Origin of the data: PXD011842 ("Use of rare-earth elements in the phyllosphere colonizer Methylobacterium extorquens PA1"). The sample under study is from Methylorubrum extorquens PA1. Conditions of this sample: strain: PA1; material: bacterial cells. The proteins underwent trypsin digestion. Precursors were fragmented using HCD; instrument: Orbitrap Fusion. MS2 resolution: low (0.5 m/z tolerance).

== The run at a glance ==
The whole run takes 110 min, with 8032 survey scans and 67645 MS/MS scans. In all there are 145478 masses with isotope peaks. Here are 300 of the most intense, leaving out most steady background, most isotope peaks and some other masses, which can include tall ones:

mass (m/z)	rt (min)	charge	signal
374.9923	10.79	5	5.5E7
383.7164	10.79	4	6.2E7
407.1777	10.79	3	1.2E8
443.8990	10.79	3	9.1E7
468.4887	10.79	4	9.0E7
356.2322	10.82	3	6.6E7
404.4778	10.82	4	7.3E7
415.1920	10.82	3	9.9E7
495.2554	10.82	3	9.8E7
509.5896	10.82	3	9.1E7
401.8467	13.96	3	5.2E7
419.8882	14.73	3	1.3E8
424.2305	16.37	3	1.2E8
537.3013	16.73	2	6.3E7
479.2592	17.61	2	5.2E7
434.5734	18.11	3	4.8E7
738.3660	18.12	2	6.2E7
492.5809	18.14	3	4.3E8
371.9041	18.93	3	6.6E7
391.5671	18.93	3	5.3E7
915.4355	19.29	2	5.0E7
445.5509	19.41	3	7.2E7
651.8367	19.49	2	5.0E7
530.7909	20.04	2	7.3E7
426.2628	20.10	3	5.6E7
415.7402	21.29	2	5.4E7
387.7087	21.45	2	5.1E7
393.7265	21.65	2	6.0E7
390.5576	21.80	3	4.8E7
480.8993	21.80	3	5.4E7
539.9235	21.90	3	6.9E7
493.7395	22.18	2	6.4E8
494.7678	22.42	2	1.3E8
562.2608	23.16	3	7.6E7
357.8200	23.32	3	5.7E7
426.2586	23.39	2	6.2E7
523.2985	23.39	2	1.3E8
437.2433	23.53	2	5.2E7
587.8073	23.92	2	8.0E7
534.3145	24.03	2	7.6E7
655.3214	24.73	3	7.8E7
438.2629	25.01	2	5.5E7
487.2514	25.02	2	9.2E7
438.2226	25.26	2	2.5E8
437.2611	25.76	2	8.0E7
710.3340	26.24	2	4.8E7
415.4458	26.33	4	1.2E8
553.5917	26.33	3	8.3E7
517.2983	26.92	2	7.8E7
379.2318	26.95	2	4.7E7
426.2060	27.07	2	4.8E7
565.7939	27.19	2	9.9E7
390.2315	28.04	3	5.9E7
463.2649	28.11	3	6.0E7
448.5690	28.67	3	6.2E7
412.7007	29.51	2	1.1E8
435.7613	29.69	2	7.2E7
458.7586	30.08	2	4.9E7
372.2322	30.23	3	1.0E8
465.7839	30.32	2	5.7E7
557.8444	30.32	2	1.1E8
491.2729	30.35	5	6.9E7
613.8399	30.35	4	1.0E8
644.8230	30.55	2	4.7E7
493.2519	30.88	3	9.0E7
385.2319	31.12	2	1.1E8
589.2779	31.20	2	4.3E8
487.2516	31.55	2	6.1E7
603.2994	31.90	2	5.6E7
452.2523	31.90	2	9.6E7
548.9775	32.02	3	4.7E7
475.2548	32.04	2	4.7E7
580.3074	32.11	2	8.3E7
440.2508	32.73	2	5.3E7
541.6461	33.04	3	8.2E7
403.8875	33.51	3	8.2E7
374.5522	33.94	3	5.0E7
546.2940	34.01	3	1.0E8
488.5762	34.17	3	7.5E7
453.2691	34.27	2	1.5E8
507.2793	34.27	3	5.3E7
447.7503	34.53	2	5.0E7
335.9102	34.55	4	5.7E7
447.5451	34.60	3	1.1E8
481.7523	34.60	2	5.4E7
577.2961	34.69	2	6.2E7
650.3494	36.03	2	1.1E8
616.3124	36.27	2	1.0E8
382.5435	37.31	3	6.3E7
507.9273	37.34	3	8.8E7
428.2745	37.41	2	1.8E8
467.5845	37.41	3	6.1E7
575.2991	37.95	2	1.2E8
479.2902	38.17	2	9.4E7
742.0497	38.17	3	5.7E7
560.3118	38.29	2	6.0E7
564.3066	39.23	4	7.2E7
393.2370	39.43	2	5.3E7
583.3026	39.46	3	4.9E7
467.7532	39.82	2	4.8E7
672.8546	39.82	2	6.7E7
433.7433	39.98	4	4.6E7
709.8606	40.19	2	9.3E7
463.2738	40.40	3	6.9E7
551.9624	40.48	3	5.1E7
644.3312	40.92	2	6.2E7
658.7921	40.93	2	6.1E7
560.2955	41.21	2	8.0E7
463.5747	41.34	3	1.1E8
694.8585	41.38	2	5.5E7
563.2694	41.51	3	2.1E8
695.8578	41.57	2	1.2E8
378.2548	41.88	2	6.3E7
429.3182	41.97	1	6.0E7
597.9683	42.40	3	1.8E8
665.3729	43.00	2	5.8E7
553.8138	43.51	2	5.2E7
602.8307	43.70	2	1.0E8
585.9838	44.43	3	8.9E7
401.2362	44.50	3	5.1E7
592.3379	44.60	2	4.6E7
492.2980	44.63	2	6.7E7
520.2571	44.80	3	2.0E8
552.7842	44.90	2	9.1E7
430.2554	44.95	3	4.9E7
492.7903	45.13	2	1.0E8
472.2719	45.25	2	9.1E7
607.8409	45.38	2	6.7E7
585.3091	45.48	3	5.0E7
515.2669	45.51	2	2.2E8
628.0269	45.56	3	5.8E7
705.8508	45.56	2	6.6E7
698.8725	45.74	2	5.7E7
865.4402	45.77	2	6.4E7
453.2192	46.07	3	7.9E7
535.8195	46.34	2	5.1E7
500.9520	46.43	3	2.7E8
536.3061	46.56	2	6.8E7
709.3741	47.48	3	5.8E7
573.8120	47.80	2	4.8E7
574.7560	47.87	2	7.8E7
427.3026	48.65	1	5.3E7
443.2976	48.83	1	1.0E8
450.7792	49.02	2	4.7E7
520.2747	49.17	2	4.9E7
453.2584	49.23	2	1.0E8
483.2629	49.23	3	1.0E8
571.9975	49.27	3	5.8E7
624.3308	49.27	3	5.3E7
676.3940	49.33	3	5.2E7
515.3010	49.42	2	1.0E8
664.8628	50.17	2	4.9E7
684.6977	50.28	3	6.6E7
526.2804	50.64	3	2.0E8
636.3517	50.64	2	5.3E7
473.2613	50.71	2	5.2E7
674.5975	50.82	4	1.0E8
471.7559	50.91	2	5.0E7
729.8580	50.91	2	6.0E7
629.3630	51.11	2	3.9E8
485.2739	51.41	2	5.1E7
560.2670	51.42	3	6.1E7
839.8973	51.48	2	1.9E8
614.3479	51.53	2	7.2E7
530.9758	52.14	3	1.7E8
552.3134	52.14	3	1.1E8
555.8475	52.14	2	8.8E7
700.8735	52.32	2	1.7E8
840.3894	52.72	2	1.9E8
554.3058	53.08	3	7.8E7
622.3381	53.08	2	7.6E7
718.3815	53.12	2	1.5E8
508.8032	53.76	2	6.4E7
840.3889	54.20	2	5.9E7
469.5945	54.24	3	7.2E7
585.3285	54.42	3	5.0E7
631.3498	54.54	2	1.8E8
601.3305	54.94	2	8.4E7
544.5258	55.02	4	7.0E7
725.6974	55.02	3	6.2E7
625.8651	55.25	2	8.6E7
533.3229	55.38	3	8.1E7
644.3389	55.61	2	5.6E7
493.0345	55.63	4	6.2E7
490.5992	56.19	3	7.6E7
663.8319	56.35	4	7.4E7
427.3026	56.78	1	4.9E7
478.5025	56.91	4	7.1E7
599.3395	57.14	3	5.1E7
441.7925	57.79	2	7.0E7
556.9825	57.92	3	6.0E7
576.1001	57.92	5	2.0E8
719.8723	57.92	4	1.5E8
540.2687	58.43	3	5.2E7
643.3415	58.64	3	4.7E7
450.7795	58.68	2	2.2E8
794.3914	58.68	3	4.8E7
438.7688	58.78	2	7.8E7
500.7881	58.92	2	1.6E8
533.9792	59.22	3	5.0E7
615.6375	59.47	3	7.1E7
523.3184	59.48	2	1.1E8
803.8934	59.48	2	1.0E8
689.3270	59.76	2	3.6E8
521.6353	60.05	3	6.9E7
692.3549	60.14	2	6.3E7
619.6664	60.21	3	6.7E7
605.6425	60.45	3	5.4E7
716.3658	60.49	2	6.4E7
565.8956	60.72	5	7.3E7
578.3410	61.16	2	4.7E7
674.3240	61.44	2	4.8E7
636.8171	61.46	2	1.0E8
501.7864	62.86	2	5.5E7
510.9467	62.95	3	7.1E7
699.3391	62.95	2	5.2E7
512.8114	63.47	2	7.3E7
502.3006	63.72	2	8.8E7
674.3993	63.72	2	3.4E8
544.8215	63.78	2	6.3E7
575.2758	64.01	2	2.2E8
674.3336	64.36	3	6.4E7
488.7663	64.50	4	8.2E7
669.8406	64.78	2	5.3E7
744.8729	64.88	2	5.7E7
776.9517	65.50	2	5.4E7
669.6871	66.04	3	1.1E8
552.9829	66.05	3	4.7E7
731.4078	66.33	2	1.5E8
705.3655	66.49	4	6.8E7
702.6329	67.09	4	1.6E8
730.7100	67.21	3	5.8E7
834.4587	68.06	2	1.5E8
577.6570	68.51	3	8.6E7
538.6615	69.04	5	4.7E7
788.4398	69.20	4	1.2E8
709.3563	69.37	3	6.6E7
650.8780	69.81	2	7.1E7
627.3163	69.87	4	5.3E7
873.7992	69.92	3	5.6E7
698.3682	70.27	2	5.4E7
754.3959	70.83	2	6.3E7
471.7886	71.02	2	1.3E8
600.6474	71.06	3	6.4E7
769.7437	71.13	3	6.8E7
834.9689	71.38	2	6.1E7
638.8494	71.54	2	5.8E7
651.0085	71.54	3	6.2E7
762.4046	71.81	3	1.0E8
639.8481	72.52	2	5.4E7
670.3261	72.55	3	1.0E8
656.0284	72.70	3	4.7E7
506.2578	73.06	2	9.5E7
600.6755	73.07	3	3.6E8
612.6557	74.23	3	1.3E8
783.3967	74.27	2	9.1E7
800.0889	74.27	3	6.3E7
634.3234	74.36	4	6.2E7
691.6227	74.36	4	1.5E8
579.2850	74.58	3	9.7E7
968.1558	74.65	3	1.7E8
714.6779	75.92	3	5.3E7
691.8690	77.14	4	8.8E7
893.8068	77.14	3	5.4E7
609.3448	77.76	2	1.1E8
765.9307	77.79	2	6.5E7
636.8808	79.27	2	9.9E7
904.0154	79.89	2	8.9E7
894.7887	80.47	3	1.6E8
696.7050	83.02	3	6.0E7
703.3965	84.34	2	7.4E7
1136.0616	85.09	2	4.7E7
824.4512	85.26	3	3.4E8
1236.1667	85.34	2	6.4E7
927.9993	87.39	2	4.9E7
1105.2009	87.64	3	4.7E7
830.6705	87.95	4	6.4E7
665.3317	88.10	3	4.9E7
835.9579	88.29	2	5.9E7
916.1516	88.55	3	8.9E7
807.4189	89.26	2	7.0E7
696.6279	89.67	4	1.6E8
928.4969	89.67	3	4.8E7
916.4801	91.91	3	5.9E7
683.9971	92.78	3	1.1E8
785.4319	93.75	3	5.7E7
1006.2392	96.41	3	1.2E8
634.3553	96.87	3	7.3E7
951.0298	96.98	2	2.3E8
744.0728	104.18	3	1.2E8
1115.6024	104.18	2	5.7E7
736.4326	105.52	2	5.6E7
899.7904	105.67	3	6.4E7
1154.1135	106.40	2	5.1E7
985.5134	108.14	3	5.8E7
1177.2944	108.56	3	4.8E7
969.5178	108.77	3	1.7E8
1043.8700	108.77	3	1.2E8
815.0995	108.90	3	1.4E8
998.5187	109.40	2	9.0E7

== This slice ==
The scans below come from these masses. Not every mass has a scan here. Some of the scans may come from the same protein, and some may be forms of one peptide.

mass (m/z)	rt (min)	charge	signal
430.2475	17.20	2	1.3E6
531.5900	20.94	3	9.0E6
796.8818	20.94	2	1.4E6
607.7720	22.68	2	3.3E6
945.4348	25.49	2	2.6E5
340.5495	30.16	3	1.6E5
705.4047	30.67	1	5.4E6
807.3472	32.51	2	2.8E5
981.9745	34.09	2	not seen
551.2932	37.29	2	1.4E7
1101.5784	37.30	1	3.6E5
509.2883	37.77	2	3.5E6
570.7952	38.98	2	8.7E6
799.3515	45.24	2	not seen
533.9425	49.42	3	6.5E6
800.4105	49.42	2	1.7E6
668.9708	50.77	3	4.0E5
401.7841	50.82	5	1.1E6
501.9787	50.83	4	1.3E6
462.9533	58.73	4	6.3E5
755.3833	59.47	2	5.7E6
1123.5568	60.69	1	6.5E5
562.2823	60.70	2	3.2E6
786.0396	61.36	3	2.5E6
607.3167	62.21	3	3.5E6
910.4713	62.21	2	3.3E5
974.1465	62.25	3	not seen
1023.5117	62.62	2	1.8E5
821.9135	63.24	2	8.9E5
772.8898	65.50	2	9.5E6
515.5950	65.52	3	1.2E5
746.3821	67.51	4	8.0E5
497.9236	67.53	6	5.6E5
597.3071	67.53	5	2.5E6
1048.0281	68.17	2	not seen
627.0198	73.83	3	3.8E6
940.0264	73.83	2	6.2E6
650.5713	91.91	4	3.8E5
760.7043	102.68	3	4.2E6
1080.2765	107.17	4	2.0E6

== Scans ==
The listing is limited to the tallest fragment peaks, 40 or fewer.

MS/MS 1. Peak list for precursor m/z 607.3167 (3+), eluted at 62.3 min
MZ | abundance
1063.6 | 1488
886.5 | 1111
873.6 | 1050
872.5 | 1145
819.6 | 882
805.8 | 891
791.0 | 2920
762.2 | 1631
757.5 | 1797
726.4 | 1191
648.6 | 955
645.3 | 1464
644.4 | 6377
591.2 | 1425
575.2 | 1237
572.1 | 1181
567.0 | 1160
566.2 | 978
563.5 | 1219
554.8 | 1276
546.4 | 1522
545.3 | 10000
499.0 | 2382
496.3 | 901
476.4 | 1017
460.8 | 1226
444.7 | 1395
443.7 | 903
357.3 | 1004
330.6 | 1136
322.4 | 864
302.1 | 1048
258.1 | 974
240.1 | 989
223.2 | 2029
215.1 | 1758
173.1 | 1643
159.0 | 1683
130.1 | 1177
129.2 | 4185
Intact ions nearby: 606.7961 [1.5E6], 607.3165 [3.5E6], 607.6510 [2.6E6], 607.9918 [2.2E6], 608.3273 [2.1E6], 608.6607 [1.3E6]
Candidate: FKTVDGNWDLVGNNLK - 0.99
Protein: Catalase (katA, A0A1S1NVM4, Methylorubrum extorquens)
Fragment matches: 545.3 y5, 644.4 y6, 129.2 y1-H2O, 757.5 y7, 159.0 immonium W, 546.4 y5 M+1, 1063.6 b9, 645.3 y6 M+1, 591.2 b5, 872.5 y8, 476.4 b4, 357.3 y3-NH3, 258.1 b2-H2O

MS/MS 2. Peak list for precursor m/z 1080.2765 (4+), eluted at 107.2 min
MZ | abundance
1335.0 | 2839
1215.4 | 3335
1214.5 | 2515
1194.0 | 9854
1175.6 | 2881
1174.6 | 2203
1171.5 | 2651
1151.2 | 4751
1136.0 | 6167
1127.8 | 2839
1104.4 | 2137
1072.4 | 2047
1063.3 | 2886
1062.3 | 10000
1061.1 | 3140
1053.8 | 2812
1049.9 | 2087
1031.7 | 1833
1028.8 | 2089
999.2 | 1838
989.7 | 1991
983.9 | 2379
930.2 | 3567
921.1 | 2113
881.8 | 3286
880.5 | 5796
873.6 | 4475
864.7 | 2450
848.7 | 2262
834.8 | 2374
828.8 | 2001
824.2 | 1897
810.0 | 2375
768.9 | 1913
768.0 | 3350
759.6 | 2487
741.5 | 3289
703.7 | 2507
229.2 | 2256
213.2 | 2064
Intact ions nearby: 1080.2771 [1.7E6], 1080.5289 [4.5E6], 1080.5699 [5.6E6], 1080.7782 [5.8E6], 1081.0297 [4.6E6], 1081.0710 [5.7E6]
Candidate: MVLDRVPDNFFAEVEQSAFGTGVLVDGIDFSDDKMLQGR - 0.90
Protein: Catalase (katA, A0A1S1NVM4, Methylorubrum extorquens)
Fragment matches: 1062.3 y20++, 1136.0 y21++, 768.0 b13++, 741.5 y13++, 881.8 b15++, 1171.5 y22++, 1214.5 y23++, 703.7 b12++, 848.7 y15++, 213.2 b2-H2O, 989.7 b17++ or y28-H2O+++

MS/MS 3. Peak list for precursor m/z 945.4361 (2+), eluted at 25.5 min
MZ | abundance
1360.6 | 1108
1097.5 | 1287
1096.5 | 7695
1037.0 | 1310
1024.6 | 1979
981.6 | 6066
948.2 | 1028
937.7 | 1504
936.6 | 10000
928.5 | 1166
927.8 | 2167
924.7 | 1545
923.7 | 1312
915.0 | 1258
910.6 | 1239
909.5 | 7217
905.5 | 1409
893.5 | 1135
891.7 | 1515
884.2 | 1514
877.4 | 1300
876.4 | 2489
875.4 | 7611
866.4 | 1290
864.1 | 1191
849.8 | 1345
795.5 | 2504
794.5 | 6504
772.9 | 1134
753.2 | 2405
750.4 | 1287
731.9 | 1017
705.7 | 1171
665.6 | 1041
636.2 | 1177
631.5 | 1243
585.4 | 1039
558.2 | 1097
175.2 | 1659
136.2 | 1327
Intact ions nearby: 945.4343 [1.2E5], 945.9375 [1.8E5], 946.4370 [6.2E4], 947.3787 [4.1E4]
Candidate: YQTSRTEDDYTQAGVR - 0.99
Protein: Catalase (katA, A0A1S1NVM4, Methylorubrum extorquens)
Fragment matches: 936.6 parent-H2O++, 1096.5 b9, 909.5 y8, 794.5 y7, 981.6 b8, 795.5 y7 M+1, 1024.6 y9, 175.2 y1, 866.4 b7, 1097.5 b9 M+1, 631.5 y6, 910.6 y8 M+1, 864.1 y15++, 636.2 b5, 1360.6 b11

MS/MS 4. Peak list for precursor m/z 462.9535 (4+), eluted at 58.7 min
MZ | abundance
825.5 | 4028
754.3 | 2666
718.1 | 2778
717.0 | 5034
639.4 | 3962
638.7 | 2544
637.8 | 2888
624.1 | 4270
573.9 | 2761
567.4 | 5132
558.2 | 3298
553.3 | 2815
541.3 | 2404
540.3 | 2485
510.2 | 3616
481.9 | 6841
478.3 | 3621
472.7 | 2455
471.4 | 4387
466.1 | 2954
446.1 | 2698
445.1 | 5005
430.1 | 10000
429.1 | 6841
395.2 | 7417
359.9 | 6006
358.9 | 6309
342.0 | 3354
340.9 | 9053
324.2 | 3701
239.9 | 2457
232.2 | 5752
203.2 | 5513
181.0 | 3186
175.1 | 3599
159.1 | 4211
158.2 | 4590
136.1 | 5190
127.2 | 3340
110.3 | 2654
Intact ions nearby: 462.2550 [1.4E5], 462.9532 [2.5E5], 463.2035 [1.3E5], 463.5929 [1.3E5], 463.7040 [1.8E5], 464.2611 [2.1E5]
Candidate: MVWHFWHADEDYGR - 0.99
Protein: Catalase (katA, A0A1S1NVM4, Methylorubrum extorquens)
Fragment matches: 395.2 y3, 481.9 y8++, 232.2 y2, 203.2 a2, 136.1 immonium Y, 717.0 y11++, 825.5 y7, 639.4 y5, 478.3 y11+++, 510.2 y4, 175.1 y1, 754.3 y6, 540.3 y12+++ or b12+++

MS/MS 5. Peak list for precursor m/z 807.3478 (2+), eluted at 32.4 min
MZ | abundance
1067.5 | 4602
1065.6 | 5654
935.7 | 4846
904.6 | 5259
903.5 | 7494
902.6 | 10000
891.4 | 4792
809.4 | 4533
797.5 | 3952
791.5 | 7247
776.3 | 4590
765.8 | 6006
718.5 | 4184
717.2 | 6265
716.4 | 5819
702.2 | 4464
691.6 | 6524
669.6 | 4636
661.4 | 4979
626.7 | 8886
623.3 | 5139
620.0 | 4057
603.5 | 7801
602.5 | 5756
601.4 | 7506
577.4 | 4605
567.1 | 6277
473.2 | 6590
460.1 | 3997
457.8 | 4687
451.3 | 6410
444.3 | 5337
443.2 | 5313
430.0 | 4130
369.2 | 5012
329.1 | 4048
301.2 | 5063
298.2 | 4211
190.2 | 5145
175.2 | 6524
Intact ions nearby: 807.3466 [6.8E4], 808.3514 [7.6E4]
Candidate: DGQM(+15.99)TYSVDGTGPNR - 0.99
Protein: Catalase (katA, A0A1S1NVM4, Methylorubrum extorquens)
Fragment matches: 902.6 y9, 601.4 y6, 175.2 y1, 716.4 y7, 1065.6 y10, 443.2 y4, 301.2 b3

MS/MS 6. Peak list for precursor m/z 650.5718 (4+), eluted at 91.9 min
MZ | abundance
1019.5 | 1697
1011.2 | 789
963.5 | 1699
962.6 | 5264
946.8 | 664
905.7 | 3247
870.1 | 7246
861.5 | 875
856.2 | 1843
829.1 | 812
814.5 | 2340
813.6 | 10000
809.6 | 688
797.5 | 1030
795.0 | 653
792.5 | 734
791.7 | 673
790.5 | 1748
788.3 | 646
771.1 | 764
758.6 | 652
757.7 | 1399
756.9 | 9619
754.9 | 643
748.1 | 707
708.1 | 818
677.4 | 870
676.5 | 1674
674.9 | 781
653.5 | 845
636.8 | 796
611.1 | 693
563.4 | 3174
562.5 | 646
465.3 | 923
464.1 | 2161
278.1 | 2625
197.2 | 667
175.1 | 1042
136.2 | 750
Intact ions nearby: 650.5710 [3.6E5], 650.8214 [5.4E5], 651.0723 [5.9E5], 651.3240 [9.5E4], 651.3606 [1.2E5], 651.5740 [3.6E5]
Candidate: YRSFQDWEREDLIANLVADMK - 0.99
Protein: Catalase (katA, A0A1S1NVM4, Methylorubrum extorquens)
Fragment matches: 813.6 b12++, 756.9 b11++, 870.1 b13++, 962.6 b15++, 905.7 b14++, 563.4 y5, 278.1 y2 or b4++, 464.1 y4, 790.5 y7, 676.5 y6, 797.5 b6, 465.3 y4 M+1, 861.5 y8, 677.4 y6 M+1, 748.1 b11-H2O++, 791.7 y7 M+1, 197.2 y3++

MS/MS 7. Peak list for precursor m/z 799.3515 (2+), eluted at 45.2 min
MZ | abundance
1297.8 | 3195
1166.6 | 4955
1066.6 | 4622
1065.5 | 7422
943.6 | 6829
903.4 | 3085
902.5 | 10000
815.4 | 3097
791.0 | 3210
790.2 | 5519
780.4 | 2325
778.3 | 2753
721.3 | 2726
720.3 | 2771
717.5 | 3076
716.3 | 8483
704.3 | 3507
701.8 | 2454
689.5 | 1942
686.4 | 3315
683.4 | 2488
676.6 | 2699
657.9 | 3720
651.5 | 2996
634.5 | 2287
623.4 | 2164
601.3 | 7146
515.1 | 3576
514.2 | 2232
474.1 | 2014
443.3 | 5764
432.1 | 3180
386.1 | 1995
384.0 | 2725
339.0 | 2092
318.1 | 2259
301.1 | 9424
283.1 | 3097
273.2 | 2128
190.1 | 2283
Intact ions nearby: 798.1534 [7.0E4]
Relative to scan 5, this peptide measures about 15.99 Da lighter. Shared peaks include scan 5's b3, y4, y6, y7, y9 and y10.
Candidate: DGQMTYSVDGTGPNR - 0.99
Protein: Catalase (katA, A0A1S1NVM4, Methylorubrum extorquens)
Fragment matches: 902.5 y9, 301.1 b3, 716.3 y7, 1065.5 y10, 601.3 y6, 443.3 y4, 790.2 parent-H2O++, 1166.6 y11, 1066.6 y10 M+1, 1297.8 y12, 432.1 b4, 283.1 b3-H2O, 815.4 y8, 903.4 y9 M+1, 717.5 y7 M+1, 273.2 a3, 386.1 y3

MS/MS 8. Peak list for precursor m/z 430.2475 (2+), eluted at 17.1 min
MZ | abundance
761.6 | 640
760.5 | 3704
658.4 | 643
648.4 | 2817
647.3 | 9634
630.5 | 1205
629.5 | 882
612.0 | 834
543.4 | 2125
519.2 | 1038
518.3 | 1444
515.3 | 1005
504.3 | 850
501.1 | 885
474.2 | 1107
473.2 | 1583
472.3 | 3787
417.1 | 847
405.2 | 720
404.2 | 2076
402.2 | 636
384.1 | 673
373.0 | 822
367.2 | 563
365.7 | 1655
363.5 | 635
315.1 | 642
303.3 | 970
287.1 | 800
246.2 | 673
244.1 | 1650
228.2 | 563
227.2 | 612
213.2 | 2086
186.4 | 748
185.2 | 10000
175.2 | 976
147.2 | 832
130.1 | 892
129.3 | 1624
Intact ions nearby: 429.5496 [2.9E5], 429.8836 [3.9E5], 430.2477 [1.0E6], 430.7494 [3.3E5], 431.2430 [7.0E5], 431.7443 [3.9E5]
Candidate: VLNETGVK - 0.98
Protein: Catalase (katA, A0A1S1NVM4, Methylorubrum extorquens)
Fragment matches: 185.2 a2, 647.3 y6, 760.5 y7, 648.4 y6 M+1, 213.2 b2, 404.2 y4, 515.3 y5-H2O, 303.3 y3, 147.2 y1, 405.2 y4 M+1, 246.2 y2, 761.6 y7 M+1

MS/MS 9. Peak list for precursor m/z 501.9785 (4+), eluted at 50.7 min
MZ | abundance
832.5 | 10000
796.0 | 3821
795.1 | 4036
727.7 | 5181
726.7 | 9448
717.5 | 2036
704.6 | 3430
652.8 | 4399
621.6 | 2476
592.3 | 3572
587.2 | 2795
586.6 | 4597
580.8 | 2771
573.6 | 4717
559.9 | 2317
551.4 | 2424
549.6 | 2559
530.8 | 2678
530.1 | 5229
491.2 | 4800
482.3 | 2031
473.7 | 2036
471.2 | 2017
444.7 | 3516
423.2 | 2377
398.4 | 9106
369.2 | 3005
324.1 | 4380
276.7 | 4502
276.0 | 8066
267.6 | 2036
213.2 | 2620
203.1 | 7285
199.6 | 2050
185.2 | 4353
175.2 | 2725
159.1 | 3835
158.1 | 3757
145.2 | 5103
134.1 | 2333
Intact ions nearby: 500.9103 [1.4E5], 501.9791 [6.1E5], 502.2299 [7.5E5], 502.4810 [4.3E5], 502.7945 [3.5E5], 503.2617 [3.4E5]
Compared with scan 4, this peptide measures about 156.10 Da heavier. The peaks in common include that scan's y1. Shifted by that mass, divided by the ion's charge: scan 4's y3 to 551.4 (y4 here), y8++ to 559.9 (y9++ here).
Candidate: MVWHFWHADEDYGRR - 0.99
Protein: Catalase (katA, A0A1S1NVM4, Methylorubrum extorquens)
Fragment matches: 726.7 y11++, 203.1 a2, 491.2 y8++, 652.8 y10++, 795.1 y12++ or y6, 159.1 immonium W, 592.3 y13+++, 175.2 y1, 213.2 b2-H2O, 551.4 y4, 559.9 y9++, 717.5 y11-H2O++, 482.3 y8-H2O++

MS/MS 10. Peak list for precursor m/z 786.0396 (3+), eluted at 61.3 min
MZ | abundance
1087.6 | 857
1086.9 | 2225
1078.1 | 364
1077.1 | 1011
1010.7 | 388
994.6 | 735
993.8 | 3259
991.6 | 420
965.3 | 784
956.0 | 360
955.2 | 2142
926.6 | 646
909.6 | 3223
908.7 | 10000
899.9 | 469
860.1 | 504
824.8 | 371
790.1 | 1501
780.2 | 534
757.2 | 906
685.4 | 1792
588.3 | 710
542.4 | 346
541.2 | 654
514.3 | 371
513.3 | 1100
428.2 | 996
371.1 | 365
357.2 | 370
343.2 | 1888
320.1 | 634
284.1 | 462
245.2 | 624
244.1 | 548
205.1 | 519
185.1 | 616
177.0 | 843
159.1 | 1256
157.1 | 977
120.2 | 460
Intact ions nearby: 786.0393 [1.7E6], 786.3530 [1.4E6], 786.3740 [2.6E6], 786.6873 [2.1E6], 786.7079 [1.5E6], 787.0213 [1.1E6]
Candidate: SPWGIPANYREMEGSGVNTYK - 0.90
Protein: Catalase (katA, A0A1S1NVM4, Methylorubrum extorquens)
Fragment matches: 908.7 y16++, 993.8 y18++, 1086.9 y19++, 343.2 a3, 159.1 immonium W, 513.3 a5, 428.2 b4, 157.1 a2, 757.2 y20+++ or b13-H2O++, 541.2 b5, 185.1 b2, 780.2 parent-H2O+++, 860.1 y15++, 371.1 b3

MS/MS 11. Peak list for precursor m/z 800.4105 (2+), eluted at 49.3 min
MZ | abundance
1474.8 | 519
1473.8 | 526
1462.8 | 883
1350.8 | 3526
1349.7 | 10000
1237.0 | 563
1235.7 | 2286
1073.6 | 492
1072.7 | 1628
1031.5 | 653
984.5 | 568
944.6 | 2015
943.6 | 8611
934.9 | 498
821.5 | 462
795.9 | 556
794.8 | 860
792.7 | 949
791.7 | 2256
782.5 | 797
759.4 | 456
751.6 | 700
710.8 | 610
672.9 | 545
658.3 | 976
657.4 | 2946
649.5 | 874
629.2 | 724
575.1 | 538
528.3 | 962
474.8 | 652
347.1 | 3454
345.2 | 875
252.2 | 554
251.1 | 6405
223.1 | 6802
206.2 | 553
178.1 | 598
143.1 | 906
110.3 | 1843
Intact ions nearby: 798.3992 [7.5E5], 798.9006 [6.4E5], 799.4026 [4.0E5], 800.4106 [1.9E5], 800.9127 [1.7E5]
Candidate: HINYEPSTLAEGLR - 0.99
Protein: Catalase (katA, A0A1S1NVM4, Methylorubrum extorquens)
Fragment matches: 1349.7 y12, 943.6 y9, 223.1 a2, 251.1 b2, 1350.8 y12 M+1, 347.1 b3-H2O, 657.4 b5, 1235.7 y11, 791.7 parent-H2O++, 944.6 y9 M+1, 1072.7 y10, 528.3 b4, 1462.8 y13, 345.2 y3, 629.2 a5, 1073.6 y10 M+1, 759.4 y7

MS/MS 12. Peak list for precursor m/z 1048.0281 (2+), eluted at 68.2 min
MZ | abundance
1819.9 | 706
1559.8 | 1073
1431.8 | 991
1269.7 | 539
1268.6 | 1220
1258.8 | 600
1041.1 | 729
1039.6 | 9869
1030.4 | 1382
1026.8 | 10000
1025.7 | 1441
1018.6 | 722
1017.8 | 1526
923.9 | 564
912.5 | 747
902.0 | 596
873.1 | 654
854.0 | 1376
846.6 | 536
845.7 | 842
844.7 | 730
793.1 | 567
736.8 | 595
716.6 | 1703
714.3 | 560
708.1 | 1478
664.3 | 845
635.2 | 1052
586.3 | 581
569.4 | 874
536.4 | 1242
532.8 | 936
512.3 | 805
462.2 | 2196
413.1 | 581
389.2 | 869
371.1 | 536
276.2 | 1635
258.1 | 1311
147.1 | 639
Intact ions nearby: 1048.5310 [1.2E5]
Candidate: (+43.01)-TVGERGPATLENYQFIEK - 0.80; alternatively none of these - 0.20
Protein: Catalase (katA, A0A1S1NVM4, Methylorubrum extorquens), if the peptide is right
Fragment matches: 716.6 b13++, 276.2 y2, 1025.7 b10, 854.0 b15++, 258.1 y2-H2O, 536.4 y4, 1268.6 b12, 1559.8 b14, 635.2 b12++, 1431.8 b13, 569.4 b5-NH3, 389.2 y3, 664.3 y5, 912.5 b9, 1819.9 b16, 147.1 y1, 586.3 b5, 413.1 b4-NH3, 1269.7 b12 M+1, 371.1 y3-H2O

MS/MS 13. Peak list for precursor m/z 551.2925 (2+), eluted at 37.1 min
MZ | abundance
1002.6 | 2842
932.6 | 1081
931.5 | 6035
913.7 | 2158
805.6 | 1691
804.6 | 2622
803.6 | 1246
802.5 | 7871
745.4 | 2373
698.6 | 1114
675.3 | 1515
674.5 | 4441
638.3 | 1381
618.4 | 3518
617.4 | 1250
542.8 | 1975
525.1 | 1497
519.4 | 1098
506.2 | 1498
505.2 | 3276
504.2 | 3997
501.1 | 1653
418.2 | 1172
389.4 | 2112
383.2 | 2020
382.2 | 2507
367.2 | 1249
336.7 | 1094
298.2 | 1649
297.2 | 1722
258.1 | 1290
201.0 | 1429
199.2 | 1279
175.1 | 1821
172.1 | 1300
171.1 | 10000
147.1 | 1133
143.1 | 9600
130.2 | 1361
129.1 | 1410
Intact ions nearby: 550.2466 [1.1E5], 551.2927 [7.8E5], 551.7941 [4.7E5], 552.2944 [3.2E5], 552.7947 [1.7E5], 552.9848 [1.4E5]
Candidate: VAEGAGIDLEK - 0.99
Protein: Catalase (katA, A0A1S1NVM4, Methylorubrum extorquens)
Fragment matches: 171.1 b2, 143.1 a2, 802.5 y8, 931.5 y9, 674.5 y6, 504.2 y4, 1002.6 y10, 745.4 y7, 389.4 y3, 675.3 y6 M+1, 129.1 y1-H2O, 258.1 y2-H2O, 617.4 y5, 803.6 y8 M+1, 147.1 y1, 932.6 y9 M+1

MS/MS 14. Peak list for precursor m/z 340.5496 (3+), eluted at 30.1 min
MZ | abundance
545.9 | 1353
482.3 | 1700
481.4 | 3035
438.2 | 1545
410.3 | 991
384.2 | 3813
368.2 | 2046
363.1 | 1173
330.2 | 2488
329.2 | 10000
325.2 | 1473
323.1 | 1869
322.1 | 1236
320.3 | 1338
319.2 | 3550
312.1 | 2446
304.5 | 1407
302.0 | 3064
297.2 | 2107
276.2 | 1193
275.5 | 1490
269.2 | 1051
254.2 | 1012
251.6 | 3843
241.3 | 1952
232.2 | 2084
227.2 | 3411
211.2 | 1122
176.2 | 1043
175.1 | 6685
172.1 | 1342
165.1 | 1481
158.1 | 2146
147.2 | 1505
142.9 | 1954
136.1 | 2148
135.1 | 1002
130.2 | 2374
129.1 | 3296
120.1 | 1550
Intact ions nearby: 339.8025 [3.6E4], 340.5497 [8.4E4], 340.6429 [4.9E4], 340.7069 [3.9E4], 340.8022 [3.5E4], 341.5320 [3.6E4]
Candidate: AKALPPLPGR - 0.99
Protein: Catalase (katA, A0A1S1NVM4, Methylorubrum extorquens)
Fragment matches: 329.2 y3, 175.1 y1, 384.2 b4, 319.2 y6++, 481.4 b5, 312.1 y3-NH3, 136.1 b3++, 158.1 y1-NH3, 232.2 y2, 241.3 b5++, 165.1 y3++

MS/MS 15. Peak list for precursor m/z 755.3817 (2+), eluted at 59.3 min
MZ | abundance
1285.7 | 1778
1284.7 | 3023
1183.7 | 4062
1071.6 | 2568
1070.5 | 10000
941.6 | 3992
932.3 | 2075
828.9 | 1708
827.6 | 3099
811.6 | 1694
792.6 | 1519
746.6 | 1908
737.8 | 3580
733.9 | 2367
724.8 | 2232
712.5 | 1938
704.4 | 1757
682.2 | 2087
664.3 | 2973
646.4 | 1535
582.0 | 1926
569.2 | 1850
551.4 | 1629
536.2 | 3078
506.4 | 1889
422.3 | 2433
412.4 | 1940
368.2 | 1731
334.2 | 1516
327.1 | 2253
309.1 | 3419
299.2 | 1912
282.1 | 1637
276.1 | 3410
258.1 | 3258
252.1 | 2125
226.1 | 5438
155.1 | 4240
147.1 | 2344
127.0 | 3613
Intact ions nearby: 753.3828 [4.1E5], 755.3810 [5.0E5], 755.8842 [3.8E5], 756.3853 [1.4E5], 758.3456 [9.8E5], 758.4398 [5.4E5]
Candidate: GPATLENYQFIEK - 0.99
Protein: Catalase (katA, A0A1S1NVM4, Methylorubrum extorquens)
Fragment matches: 1070.5 y8, 226.1 b3, 155.1 b2, 1183.7 y9, 941.6 y7, 127.0 a2, 309.1 b4-H2O, 276.1 y2, 827.6 y6, 536.2 y4 or y8++, 1284.7 y10, 664.3 y5, 1071.6 y8 M+1, 422.3 b5-H2O, 147.1 y1, 327.1 b4, 412.4 a5, 299.2 a4, 746.6 parent-H2O++, 569.2 b6, 1285.7 y10 M+1, 551.4 b6-H2O, 646.4 y5-H2O

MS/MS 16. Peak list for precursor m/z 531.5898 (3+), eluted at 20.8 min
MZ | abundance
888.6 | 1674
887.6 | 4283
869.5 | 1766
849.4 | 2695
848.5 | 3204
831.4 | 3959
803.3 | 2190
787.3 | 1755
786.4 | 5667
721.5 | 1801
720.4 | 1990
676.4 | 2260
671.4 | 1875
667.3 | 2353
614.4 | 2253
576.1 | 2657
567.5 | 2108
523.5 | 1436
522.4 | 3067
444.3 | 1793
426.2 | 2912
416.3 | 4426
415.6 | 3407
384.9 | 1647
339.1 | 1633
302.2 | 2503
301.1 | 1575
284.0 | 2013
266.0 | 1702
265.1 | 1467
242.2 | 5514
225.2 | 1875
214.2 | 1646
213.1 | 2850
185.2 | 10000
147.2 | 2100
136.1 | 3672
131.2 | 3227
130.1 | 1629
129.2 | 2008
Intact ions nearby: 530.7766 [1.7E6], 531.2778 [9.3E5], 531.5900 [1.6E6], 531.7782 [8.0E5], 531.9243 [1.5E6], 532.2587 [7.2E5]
Candidate: LQAETYTDGSTAAHK - 0.99
Protein: Catalase (katA, A0A1S1NVM4, Methylorubrum extorquens)
Fragment matches: 786.4 y8, 242.2 b2, 887.6 y9, 136.1 immonium Y, 426.2 y4, 667.3 y13-H2O++, 676.4 y13++, 614.4 y6, 147.2 y1, 129.2 y1-H2O, 225.2 b2-NH3, 671.4 y7, 444.3 y9++, 869.5 y9-H2O, 787.3 y8 M+1, 888.6 y9 M+1, 384.9 y8-H2O++ or y11+++

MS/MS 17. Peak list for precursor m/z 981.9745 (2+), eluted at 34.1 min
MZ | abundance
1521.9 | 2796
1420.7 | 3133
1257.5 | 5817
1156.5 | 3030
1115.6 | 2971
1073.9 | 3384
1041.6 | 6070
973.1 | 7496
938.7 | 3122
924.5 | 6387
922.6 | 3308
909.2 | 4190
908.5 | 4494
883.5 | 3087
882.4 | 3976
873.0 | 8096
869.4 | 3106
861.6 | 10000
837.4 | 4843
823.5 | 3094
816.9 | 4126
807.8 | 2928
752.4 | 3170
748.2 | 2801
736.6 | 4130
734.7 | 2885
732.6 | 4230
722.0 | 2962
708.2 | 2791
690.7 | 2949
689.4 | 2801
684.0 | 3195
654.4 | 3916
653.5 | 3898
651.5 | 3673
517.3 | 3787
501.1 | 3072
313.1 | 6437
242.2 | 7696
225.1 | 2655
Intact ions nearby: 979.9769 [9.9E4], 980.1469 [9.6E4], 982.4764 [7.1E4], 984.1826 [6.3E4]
Against scan 16, this peptide measures about 370.19 Da heavier. Recurring here: that scan's b2. Shifted by that mass, divided by the ion's charge: scan 16's y1 to 517.3 (y5 here), y7 to 1041.6 (y11 here), y8 to 1156.5 (y12 here), y9 to 1257.5 (y13 here), y13++ to 861.6 (y17++ here).
Candidate: LQAETYTDGSTAAHKVAAE - 0.99
Protein: Catalase (katA, A0A1S1NVM4, Methylorubrum extorquens)
Fragment matches: 861.6 y17++, 873.0 b17++, 242.2 b2, 973.1 parent-H2O++, 313.1 b3, 1041.6 y11, 1257.5 y13, 837.4 b16++, 908.5 b18++, 654.4 y6, 517.3 y5, 922.6 b8, 1420.7 y14, 1156.5 y12, 689.4 b6-NH3, 1521.9 y15, 225.1 b2-NH3

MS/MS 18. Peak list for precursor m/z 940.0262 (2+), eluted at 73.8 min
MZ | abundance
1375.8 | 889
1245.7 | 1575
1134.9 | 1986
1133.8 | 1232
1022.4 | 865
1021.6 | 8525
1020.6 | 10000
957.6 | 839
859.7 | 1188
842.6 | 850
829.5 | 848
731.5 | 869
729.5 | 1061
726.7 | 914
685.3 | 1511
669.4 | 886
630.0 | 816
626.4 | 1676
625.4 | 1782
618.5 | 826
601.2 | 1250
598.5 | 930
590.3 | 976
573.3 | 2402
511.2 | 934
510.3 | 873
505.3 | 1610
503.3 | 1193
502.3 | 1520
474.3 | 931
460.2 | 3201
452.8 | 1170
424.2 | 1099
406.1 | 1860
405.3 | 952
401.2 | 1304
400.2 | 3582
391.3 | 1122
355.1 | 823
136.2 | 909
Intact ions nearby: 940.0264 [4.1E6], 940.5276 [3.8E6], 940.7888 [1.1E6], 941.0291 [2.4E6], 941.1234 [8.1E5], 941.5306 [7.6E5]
Candidate: VGANYLQLPINAPQPGVK - 0.90
Protein: Catalase (katA, A0A1S1NVM4, Methylorubrum extorquens)
Fragment matches: 1020.6 y10, 400.2 y4, 625.4 y6, 505.3 b5, 401.2 y4 M+1, 601.2 b6-NH3, 1133.8 y11, 859.7 b8, 590.3 a6, 511.2 y5-NH3 or y10++, 136.2 immonium Y, 510.3 y5-H2O, 842.6 b8-NH3, 618.5 b6

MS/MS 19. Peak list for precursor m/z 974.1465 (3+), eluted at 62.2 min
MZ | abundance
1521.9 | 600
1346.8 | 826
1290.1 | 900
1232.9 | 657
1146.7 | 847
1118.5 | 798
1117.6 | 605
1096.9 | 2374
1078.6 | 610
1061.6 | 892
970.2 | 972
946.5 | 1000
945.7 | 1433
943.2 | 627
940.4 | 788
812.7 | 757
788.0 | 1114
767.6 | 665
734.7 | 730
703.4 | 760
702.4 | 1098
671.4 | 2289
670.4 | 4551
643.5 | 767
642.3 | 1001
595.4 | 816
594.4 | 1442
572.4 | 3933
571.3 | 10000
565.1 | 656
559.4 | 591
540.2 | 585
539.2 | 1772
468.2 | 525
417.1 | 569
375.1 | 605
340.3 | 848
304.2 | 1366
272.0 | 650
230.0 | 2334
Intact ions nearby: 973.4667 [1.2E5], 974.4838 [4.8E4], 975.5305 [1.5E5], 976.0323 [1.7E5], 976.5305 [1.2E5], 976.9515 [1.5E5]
Candidate: unassigned

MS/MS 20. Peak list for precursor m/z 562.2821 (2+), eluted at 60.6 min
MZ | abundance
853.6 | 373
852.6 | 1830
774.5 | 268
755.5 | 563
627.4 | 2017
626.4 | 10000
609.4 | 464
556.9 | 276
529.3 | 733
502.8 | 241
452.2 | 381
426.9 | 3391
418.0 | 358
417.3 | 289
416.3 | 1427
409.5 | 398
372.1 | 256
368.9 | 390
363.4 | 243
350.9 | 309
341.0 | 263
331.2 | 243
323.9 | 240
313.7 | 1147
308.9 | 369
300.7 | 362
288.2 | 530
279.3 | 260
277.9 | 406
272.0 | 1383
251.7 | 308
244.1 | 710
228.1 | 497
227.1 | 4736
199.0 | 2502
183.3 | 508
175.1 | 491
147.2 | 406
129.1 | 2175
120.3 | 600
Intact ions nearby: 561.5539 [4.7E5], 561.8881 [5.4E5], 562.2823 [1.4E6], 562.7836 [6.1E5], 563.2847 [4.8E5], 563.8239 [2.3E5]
Candidate: (-17.03)-QC(+57.02)PEPIQLR - 0.99
Protein: Catalase (katA, A0A1S1NVM4, Methylorubrum extorquens)
Fragment matches: 626.4 y5, 426.9 y7++, 627.4 y5 M+1, 852.6 y7, 416.3 y3, 272.0 b2, 313.7 y5++, 529.3 y4, 244.1 a2, 755.5 y6, 288.2 y2, 175.1 y1, 609.4 y5-NH3, 853.6 y7 M+1, 417.3 y3 M+1

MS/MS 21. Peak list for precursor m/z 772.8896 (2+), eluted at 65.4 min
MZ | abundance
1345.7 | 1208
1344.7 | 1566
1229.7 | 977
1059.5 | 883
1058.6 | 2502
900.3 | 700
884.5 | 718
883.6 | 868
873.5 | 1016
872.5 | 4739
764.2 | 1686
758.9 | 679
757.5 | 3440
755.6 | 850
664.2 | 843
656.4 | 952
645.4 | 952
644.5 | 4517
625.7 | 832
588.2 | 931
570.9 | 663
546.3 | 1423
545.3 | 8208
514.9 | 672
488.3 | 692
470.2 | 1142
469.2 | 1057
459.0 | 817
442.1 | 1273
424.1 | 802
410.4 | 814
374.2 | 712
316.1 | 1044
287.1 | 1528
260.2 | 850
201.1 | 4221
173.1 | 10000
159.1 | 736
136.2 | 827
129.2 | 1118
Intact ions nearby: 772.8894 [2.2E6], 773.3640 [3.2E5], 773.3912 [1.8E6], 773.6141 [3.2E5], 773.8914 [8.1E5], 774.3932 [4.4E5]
Compared with scan 1, the neutral mass is about 275.16 Da lighter. Shared peaks include that scan's y5, y6, y7 and y8. Shifted by that mass: scan 1's b4 to 201.1 (b2 here), b5 to 316.1 (b3 here).
Candidate: TVDGNWDLVGNNLK - 0.99
Protein: Catalase (katA, A0A1S1NVM4, Methylorubrum extorquens)
Fragment matches: 173.1 a2, 545.3 y5, 872.5 y8, 644.5 y6, 201.1 b2, 757.5 y7, 1058.6 y9, 764.2 parent-H2O++, 1344.7 y12, 546.3 y5 M+1, 1345.7 y12 M+1, 470.2 b5-NH3, 129.2 y1-H2O, 469.2 b5-H2O, 316.1 b3, 873.5 y8 M+1, 1229.7 y11, 656.4 b6-NH3, 1059.5 y9 M+1, 883.6 b8-H2O, 260.2 y2, 159.1 immonium W, 374.2 y3, 488.3 y4

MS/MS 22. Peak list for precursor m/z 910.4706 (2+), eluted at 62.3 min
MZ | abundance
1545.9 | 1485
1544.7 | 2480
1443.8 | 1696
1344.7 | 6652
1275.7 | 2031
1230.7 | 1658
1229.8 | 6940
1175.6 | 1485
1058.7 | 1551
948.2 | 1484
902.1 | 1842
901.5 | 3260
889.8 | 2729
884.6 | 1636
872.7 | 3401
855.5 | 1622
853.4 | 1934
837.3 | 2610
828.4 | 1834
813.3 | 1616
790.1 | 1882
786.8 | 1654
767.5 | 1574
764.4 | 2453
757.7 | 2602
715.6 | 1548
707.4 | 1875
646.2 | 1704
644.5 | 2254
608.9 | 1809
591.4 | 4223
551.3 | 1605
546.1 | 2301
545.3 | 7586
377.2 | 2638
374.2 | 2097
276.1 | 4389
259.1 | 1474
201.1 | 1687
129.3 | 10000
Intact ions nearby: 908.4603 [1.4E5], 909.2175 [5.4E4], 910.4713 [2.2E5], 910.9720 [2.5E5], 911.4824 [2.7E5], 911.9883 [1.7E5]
Same neutral mass as scan 1, in a different charge state and at about the same time. Shared peaks include that scan's b5, y5, y6, y7 and y8.
Candidate: FKTVDGNWDLVGNNLK - 0.99
Protein: Catalase (katA, A0A1S1NVM4, Methylorubrum extorquens)
Fragment matches: 129.3 y1-H2O, 545.3 y5, 1229.8 y11, 1344.7 y12, 276.1 b2, 591.4 b5, 872.7 y8, 901.5 parent-H2O++, 377.2 b3, 837.3 y15++, 757.7 y7, 1544.7 y14, 546.1 y5 M+1, 644.5 y6, 374.2 y3, 1275.7 b11, 1443.8 y13, 1230.7 y11 M+1, 855.5 y8-NH3, 1058.7 y9, 1545.9 y14 M+1, 259.1 b2-NH3

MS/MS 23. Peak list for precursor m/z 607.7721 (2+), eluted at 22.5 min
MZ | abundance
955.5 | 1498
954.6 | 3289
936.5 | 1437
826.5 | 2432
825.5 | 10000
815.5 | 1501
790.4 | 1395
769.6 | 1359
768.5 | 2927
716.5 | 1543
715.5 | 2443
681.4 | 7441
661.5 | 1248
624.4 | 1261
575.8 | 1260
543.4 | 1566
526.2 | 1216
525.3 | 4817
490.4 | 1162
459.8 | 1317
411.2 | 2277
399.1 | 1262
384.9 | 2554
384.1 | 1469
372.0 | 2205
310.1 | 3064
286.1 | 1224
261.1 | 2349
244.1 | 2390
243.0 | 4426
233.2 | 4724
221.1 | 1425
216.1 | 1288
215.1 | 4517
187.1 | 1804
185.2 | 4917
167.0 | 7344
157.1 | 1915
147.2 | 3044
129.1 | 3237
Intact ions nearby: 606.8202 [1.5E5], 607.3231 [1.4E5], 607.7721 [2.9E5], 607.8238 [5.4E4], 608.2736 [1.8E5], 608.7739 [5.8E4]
Candidate: EMEGSGVNTYK - 0.99
Protein: Catalase (katA, A0A1S1NVM4, Methylorubrum extorquens)
Fragment matches: 825.5 y8, 681.4 y6, 525.3 y4, 233.2 a2, 243.0 b2-H2O, 954.6 y9, 129.1 y1-H2O, 310.1 y2, 147.2 y1, 768.5 y7, 384.9 y7++, 826.5 y8 M+1, 261.1 b2, 411.2 y3, 543.4 y10++, 955.5 y9 M+1, 936.5 y9-H2O, 769.6 y7 M+1, 624.4 y5, 526.2 y4 M+1

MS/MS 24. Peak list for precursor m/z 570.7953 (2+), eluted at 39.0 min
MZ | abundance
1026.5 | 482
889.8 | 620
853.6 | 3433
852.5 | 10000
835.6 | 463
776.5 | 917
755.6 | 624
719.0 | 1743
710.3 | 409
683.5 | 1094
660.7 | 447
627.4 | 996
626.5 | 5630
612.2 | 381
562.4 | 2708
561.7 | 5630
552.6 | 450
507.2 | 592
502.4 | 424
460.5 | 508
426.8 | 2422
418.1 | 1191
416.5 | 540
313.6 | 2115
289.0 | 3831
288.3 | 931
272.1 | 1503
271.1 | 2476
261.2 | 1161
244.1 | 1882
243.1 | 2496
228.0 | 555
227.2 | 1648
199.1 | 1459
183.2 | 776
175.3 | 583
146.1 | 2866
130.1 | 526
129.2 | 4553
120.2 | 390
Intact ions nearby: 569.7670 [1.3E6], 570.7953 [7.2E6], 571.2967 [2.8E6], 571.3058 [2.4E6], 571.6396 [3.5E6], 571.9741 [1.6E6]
Against scan 20, the neutral mass is about 17.03 Da heavier. The peaks in common include scan 20's y1, y2, y3, y5, y5++, y6, y7 and y7++. Moved by the same mass: scan 20's b2 to 289.0.
Candidate: QC(+57.02)PEPIQLR - 0.99
Protein: Catalase (katA, A0A1S1NVM4, Methylorubrum extorquens)
Fragment matches: 852.5 y7, 561.7 parent-H2O++, 626.5 y5, 289.0 b2, 853.6 y7 M+1, 271.1 b2-H2O, 426.8 y7++, 313.6 y5++, 418.1 y7-H2O++, 261.2 a2, 627.4 y5 M+1, 288.3 y2, 755.6 y6, 507.2 y8++, 175.3 y1, 416.5 y3, 612.2 b5

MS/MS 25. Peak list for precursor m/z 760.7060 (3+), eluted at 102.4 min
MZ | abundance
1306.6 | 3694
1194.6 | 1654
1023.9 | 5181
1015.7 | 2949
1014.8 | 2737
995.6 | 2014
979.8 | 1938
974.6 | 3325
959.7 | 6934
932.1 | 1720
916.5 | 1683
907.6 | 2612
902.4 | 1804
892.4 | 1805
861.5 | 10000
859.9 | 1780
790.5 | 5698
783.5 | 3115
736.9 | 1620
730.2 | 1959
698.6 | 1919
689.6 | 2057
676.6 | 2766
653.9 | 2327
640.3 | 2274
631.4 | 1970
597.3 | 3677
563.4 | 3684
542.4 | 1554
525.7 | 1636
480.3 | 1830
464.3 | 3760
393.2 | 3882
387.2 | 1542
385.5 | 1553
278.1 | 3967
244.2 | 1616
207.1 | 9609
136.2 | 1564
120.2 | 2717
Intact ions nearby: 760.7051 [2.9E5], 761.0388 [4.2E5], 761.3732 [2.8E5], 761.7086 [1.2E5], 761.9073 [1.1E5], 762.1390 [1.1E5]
Relative to scan 6, the neutral mass is about 319.16 Da lighter. Recurring here: that scan's y4, y5, y6, y7 and y8. Moved by the same mass, divided by the ion's charge: that scan's b11++ to 597.3 (b9++ here), b12++ to 653.9 (b10++ here).
Candidate: SFQDWEREDLIANLVADMK - 0.99
Protein: Catalase (katA, A0A1S1NVM4, Methylorubrum extorquens)
Fragment matches: 861.5 y8, 207.1 a2, 959.7 y16++, 790.5 y7, 1023.9 y17++, 278.1 y2, 393.2 y3, 464.3 y4, 1306.6 b10, 563.4 y5, 597.3 b9++, 974.6 y9, 676.6 y6, 1014.8 y17-H2O++, 120.2 immonium F, 653.9 b10++, 640.3 y16+++, 902.4 y15++, 736.9 b12-H2O++

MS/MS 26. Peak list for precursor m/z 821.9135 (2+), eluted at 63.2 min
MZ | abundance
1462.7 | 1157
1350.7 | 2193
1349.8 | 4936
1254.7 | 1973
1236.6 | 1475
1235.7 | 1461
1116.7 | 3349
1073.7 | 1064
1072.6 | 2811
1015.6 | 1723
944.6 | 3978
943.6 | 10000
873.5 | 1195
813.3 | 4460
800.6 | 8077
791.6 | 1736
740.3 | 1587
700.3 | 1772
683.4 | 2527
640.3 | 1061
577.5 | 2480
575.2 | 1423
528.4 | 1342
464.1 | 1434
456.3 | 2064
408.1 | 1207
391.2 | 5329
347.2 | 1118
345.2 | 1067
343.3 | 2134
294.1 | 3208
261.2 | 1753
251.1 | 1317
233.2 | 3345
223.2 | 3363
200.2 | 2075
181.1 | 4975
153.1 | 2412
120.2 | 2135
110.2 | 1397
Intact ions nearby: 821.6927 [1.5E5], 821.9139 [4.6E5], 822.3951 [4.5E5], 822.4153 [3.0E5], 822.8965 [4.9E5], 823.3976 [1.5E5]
Candidate: (+43.01)-HINYEPSTLAEGLR - 0.40; alternatively none of these - 0.60
Protein: Catalase (katA, A0A1S1NVM4, Methylorubrum extorquens), if the peptide is right
Fragment matches: 943.6 y9, 391.2 b3-NH3, 181.1 b1, 1349.8 y12, 813.3 parent-H2O++, 944.6 y9 M+1, 294.1 b2, 1072.6 y10, 683.4 b5-NH3, 153.1 a1, 1350.7 y12 M+1, 456.3 y4-H2O, 700.3 b5, 1235.7 y11, 110.2 immonium H, 1462.7 y13, 345.2 y3, 1073.7 y10 M+1, 640.3 y6-H2O

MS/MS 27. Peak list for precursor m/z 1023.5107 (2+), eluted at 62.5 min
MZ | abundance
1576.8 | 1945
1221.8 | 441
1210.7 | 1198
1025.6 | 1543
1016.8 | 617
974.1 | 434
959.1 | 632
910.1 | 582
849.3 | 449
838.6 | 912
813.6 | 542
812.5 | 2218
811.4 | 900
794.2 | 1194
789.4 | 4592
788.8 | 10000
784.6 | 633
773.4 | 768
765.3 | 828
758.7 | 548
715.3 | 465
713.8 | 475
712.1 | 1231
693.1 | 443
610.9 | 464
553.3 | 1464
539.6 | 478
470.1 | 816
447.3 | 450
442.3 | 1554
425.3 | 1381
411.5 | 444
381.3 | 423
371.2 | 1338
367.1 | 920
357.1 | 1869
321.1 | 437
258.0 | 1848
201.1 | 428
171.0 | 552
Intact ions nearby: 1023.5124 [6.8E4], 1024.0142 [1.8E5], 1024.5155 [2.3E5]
Candidate: LGEAVPGPDGEPDPAAVEAVR - 0.90
Protein: Protein nucleotidyltransferase YdiU (ydiU, A9W9J2, Methylorubrum extorquens)
Fragment matches: 788.8 y16++, 812.5 y8, 1576.8 y16, 442.3 a5, 371.2 b4, 712.1 y14++, 1210.7 y12, 838.6 y17++, 470.1 b5, 171.0 b2, 813.6 y8 M+1, 539.6 a6, 715.3 y7

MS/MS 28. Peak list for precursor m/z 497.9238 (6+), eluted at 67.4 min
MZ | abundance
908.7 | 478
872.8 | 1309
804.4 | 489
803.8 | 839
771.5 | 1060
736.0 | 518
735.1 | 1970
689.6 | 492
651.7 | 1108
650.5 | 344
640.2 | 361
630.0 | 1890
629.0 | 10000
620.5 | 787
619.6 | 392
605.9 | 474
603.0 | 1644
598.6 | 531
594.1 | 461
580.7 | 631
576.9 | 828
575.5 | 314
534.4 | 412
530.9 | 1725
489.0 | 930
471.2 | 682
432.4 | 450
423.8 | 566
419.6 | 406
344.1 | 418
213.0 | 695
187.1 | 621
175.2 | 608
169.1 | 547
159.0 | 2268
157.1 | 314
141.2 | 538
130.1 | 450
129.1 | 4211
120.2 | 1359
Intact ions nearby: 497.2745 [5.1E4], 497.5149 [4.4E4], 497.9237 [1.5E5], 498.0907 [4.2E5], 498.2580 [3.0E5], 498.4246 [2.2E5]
Candidate: DAIKFPDMIHAFKPDPVTNRQEAWR - 0.99
Protein: Catalase (katA, A0A1S1NVM4, Methylorubrum extorquens)
Fragment matches: 629.0 y10++, 159.0 immonium W, 735.1 y12++, 530.9 y8++, 120.2 immonium F, 872.8 y14++, 651.7 y16+++, 771.5 y19+++, 803.8 y20+++, 187.1 b2, 175.2 y1, 169.1 b2-H2O, 432.4 y3, 344.1 y2-NH3, 157.1 y1-H2O, 575.5 b5

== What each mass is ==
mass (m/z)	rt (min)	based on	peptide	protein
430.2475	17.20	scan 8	VLNETGVK	katA
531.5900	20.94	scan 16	LQAETYTDGSTAAHK	katA
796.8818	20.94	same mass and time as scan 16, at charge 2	LQAETYTDGSTAAHK	katA
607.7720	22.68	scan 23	EMEGSGVNTYK	katA
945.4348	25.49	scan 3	YQTSRTEDDYTQAGVR	katA
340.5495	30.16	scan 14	AKALPPLPGR	katA
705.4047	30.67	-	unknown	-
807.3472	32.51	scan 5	DGQM(+15.99)TYSVDGTGPNR	katA
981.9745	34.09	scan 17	LQAETYTDGSTAAHKVAAE	katA
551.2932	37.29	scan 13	VAEGAGIDLEK	katA
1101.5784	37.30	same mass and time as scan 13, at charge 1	VAEGAGIDLEK	katA
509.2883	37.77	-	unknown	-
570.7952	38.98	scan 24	QC(+57.02)PEPIQLR	katA
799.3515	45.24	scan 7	DGQMTYSVDGTGPNR	katA
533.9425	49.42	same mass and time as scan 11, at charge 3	HINYEPSTLAEGLR	katA
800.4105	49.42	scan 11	HINYEPSTLAEGLR	katA
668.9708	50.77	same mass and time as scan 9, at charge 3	MVWHFWHADEDYGRR	katA
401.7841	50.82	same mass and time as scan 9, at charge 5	MVWHFWHADEDYGRR	katA
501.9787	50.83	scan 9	MVWHFWHADEDYGRR	katA
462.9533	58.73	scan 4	MVWHFWHADEDYGR	katA
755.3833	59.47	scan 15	GPATLENYQFIEK	katA
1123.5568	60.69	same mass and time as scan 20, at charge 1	(-17.03)-QC(+57.02)PEPIQLR	katA
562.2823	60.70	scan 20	(-17.03)-QC(+57.02)PEPIQLR	katA
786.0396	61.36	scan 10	SPWGIPANYREMEGSGVNTYK	katA
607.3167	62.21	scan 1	FKTVDGNWDLVGNNLK	katA
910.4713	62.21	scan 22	FKTVDGNWDLVGNNLK	katA
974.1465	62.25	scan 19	unknown	-
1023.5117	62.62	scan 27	LGEAVPGPDGEPDPAAVEAVR	ydiU
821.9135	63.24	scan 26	(+43.01)-HINYEPSTLAEGLR (only a guess)	katA, if the peptide is right
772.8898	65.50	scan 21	TVDGNWDLVGNNLK	katA
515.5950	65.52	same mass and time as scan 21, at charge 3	TVDGNWDLVGNNLK	katA
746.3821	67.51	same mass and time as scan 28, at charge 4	DAIKFPDMIHAFKPDPVTNRQEAWR	katA
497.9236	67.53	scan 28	DAIKFPDMIHAFKPDPVTNRQEAWR	katA
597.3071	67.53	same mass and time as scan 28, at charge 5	DAIKFPDMIHAFKPDPVTNRQEAWR	katA
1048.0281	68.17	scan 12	(+43.01)-TVGERGPATLENYQFIEK (uncertain)	katA, if the peptide is right
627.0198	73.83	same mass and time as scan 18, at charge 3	VGANYLQLPINAPQPGVK	katA
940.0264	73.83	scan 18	VGANYLQLPINAPQPGVK	katA
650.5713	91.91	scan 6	YRSFQDWEREDLIANLVADMK	katA
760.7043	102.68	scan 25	SFQDWEREDLIANLVADMK	katA
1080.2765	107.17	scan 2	MVLDRVPDNFFAEVEQSAFGTGVLVDGIDFSDDKMLQGR	katA

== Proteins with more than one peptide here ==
- Scans 1, 2, 3, 4, 5, 6, 7, 8, 9, 10, 11, 13, 14, 15, 16, 17, 18, 20, 21, 22, 23, 24, 25 and 28: 21 peptides of Catalase (katA, A0A1S1NVM4, Methylorubrum extorquens). These scans cover residues 29-41, 85-92, 122-137, 143-167, 187-207, 302-340, 352-369, 376-404, 424-505 and 512-530 of its 530 residues. Scans 12 and 26 may belong here too.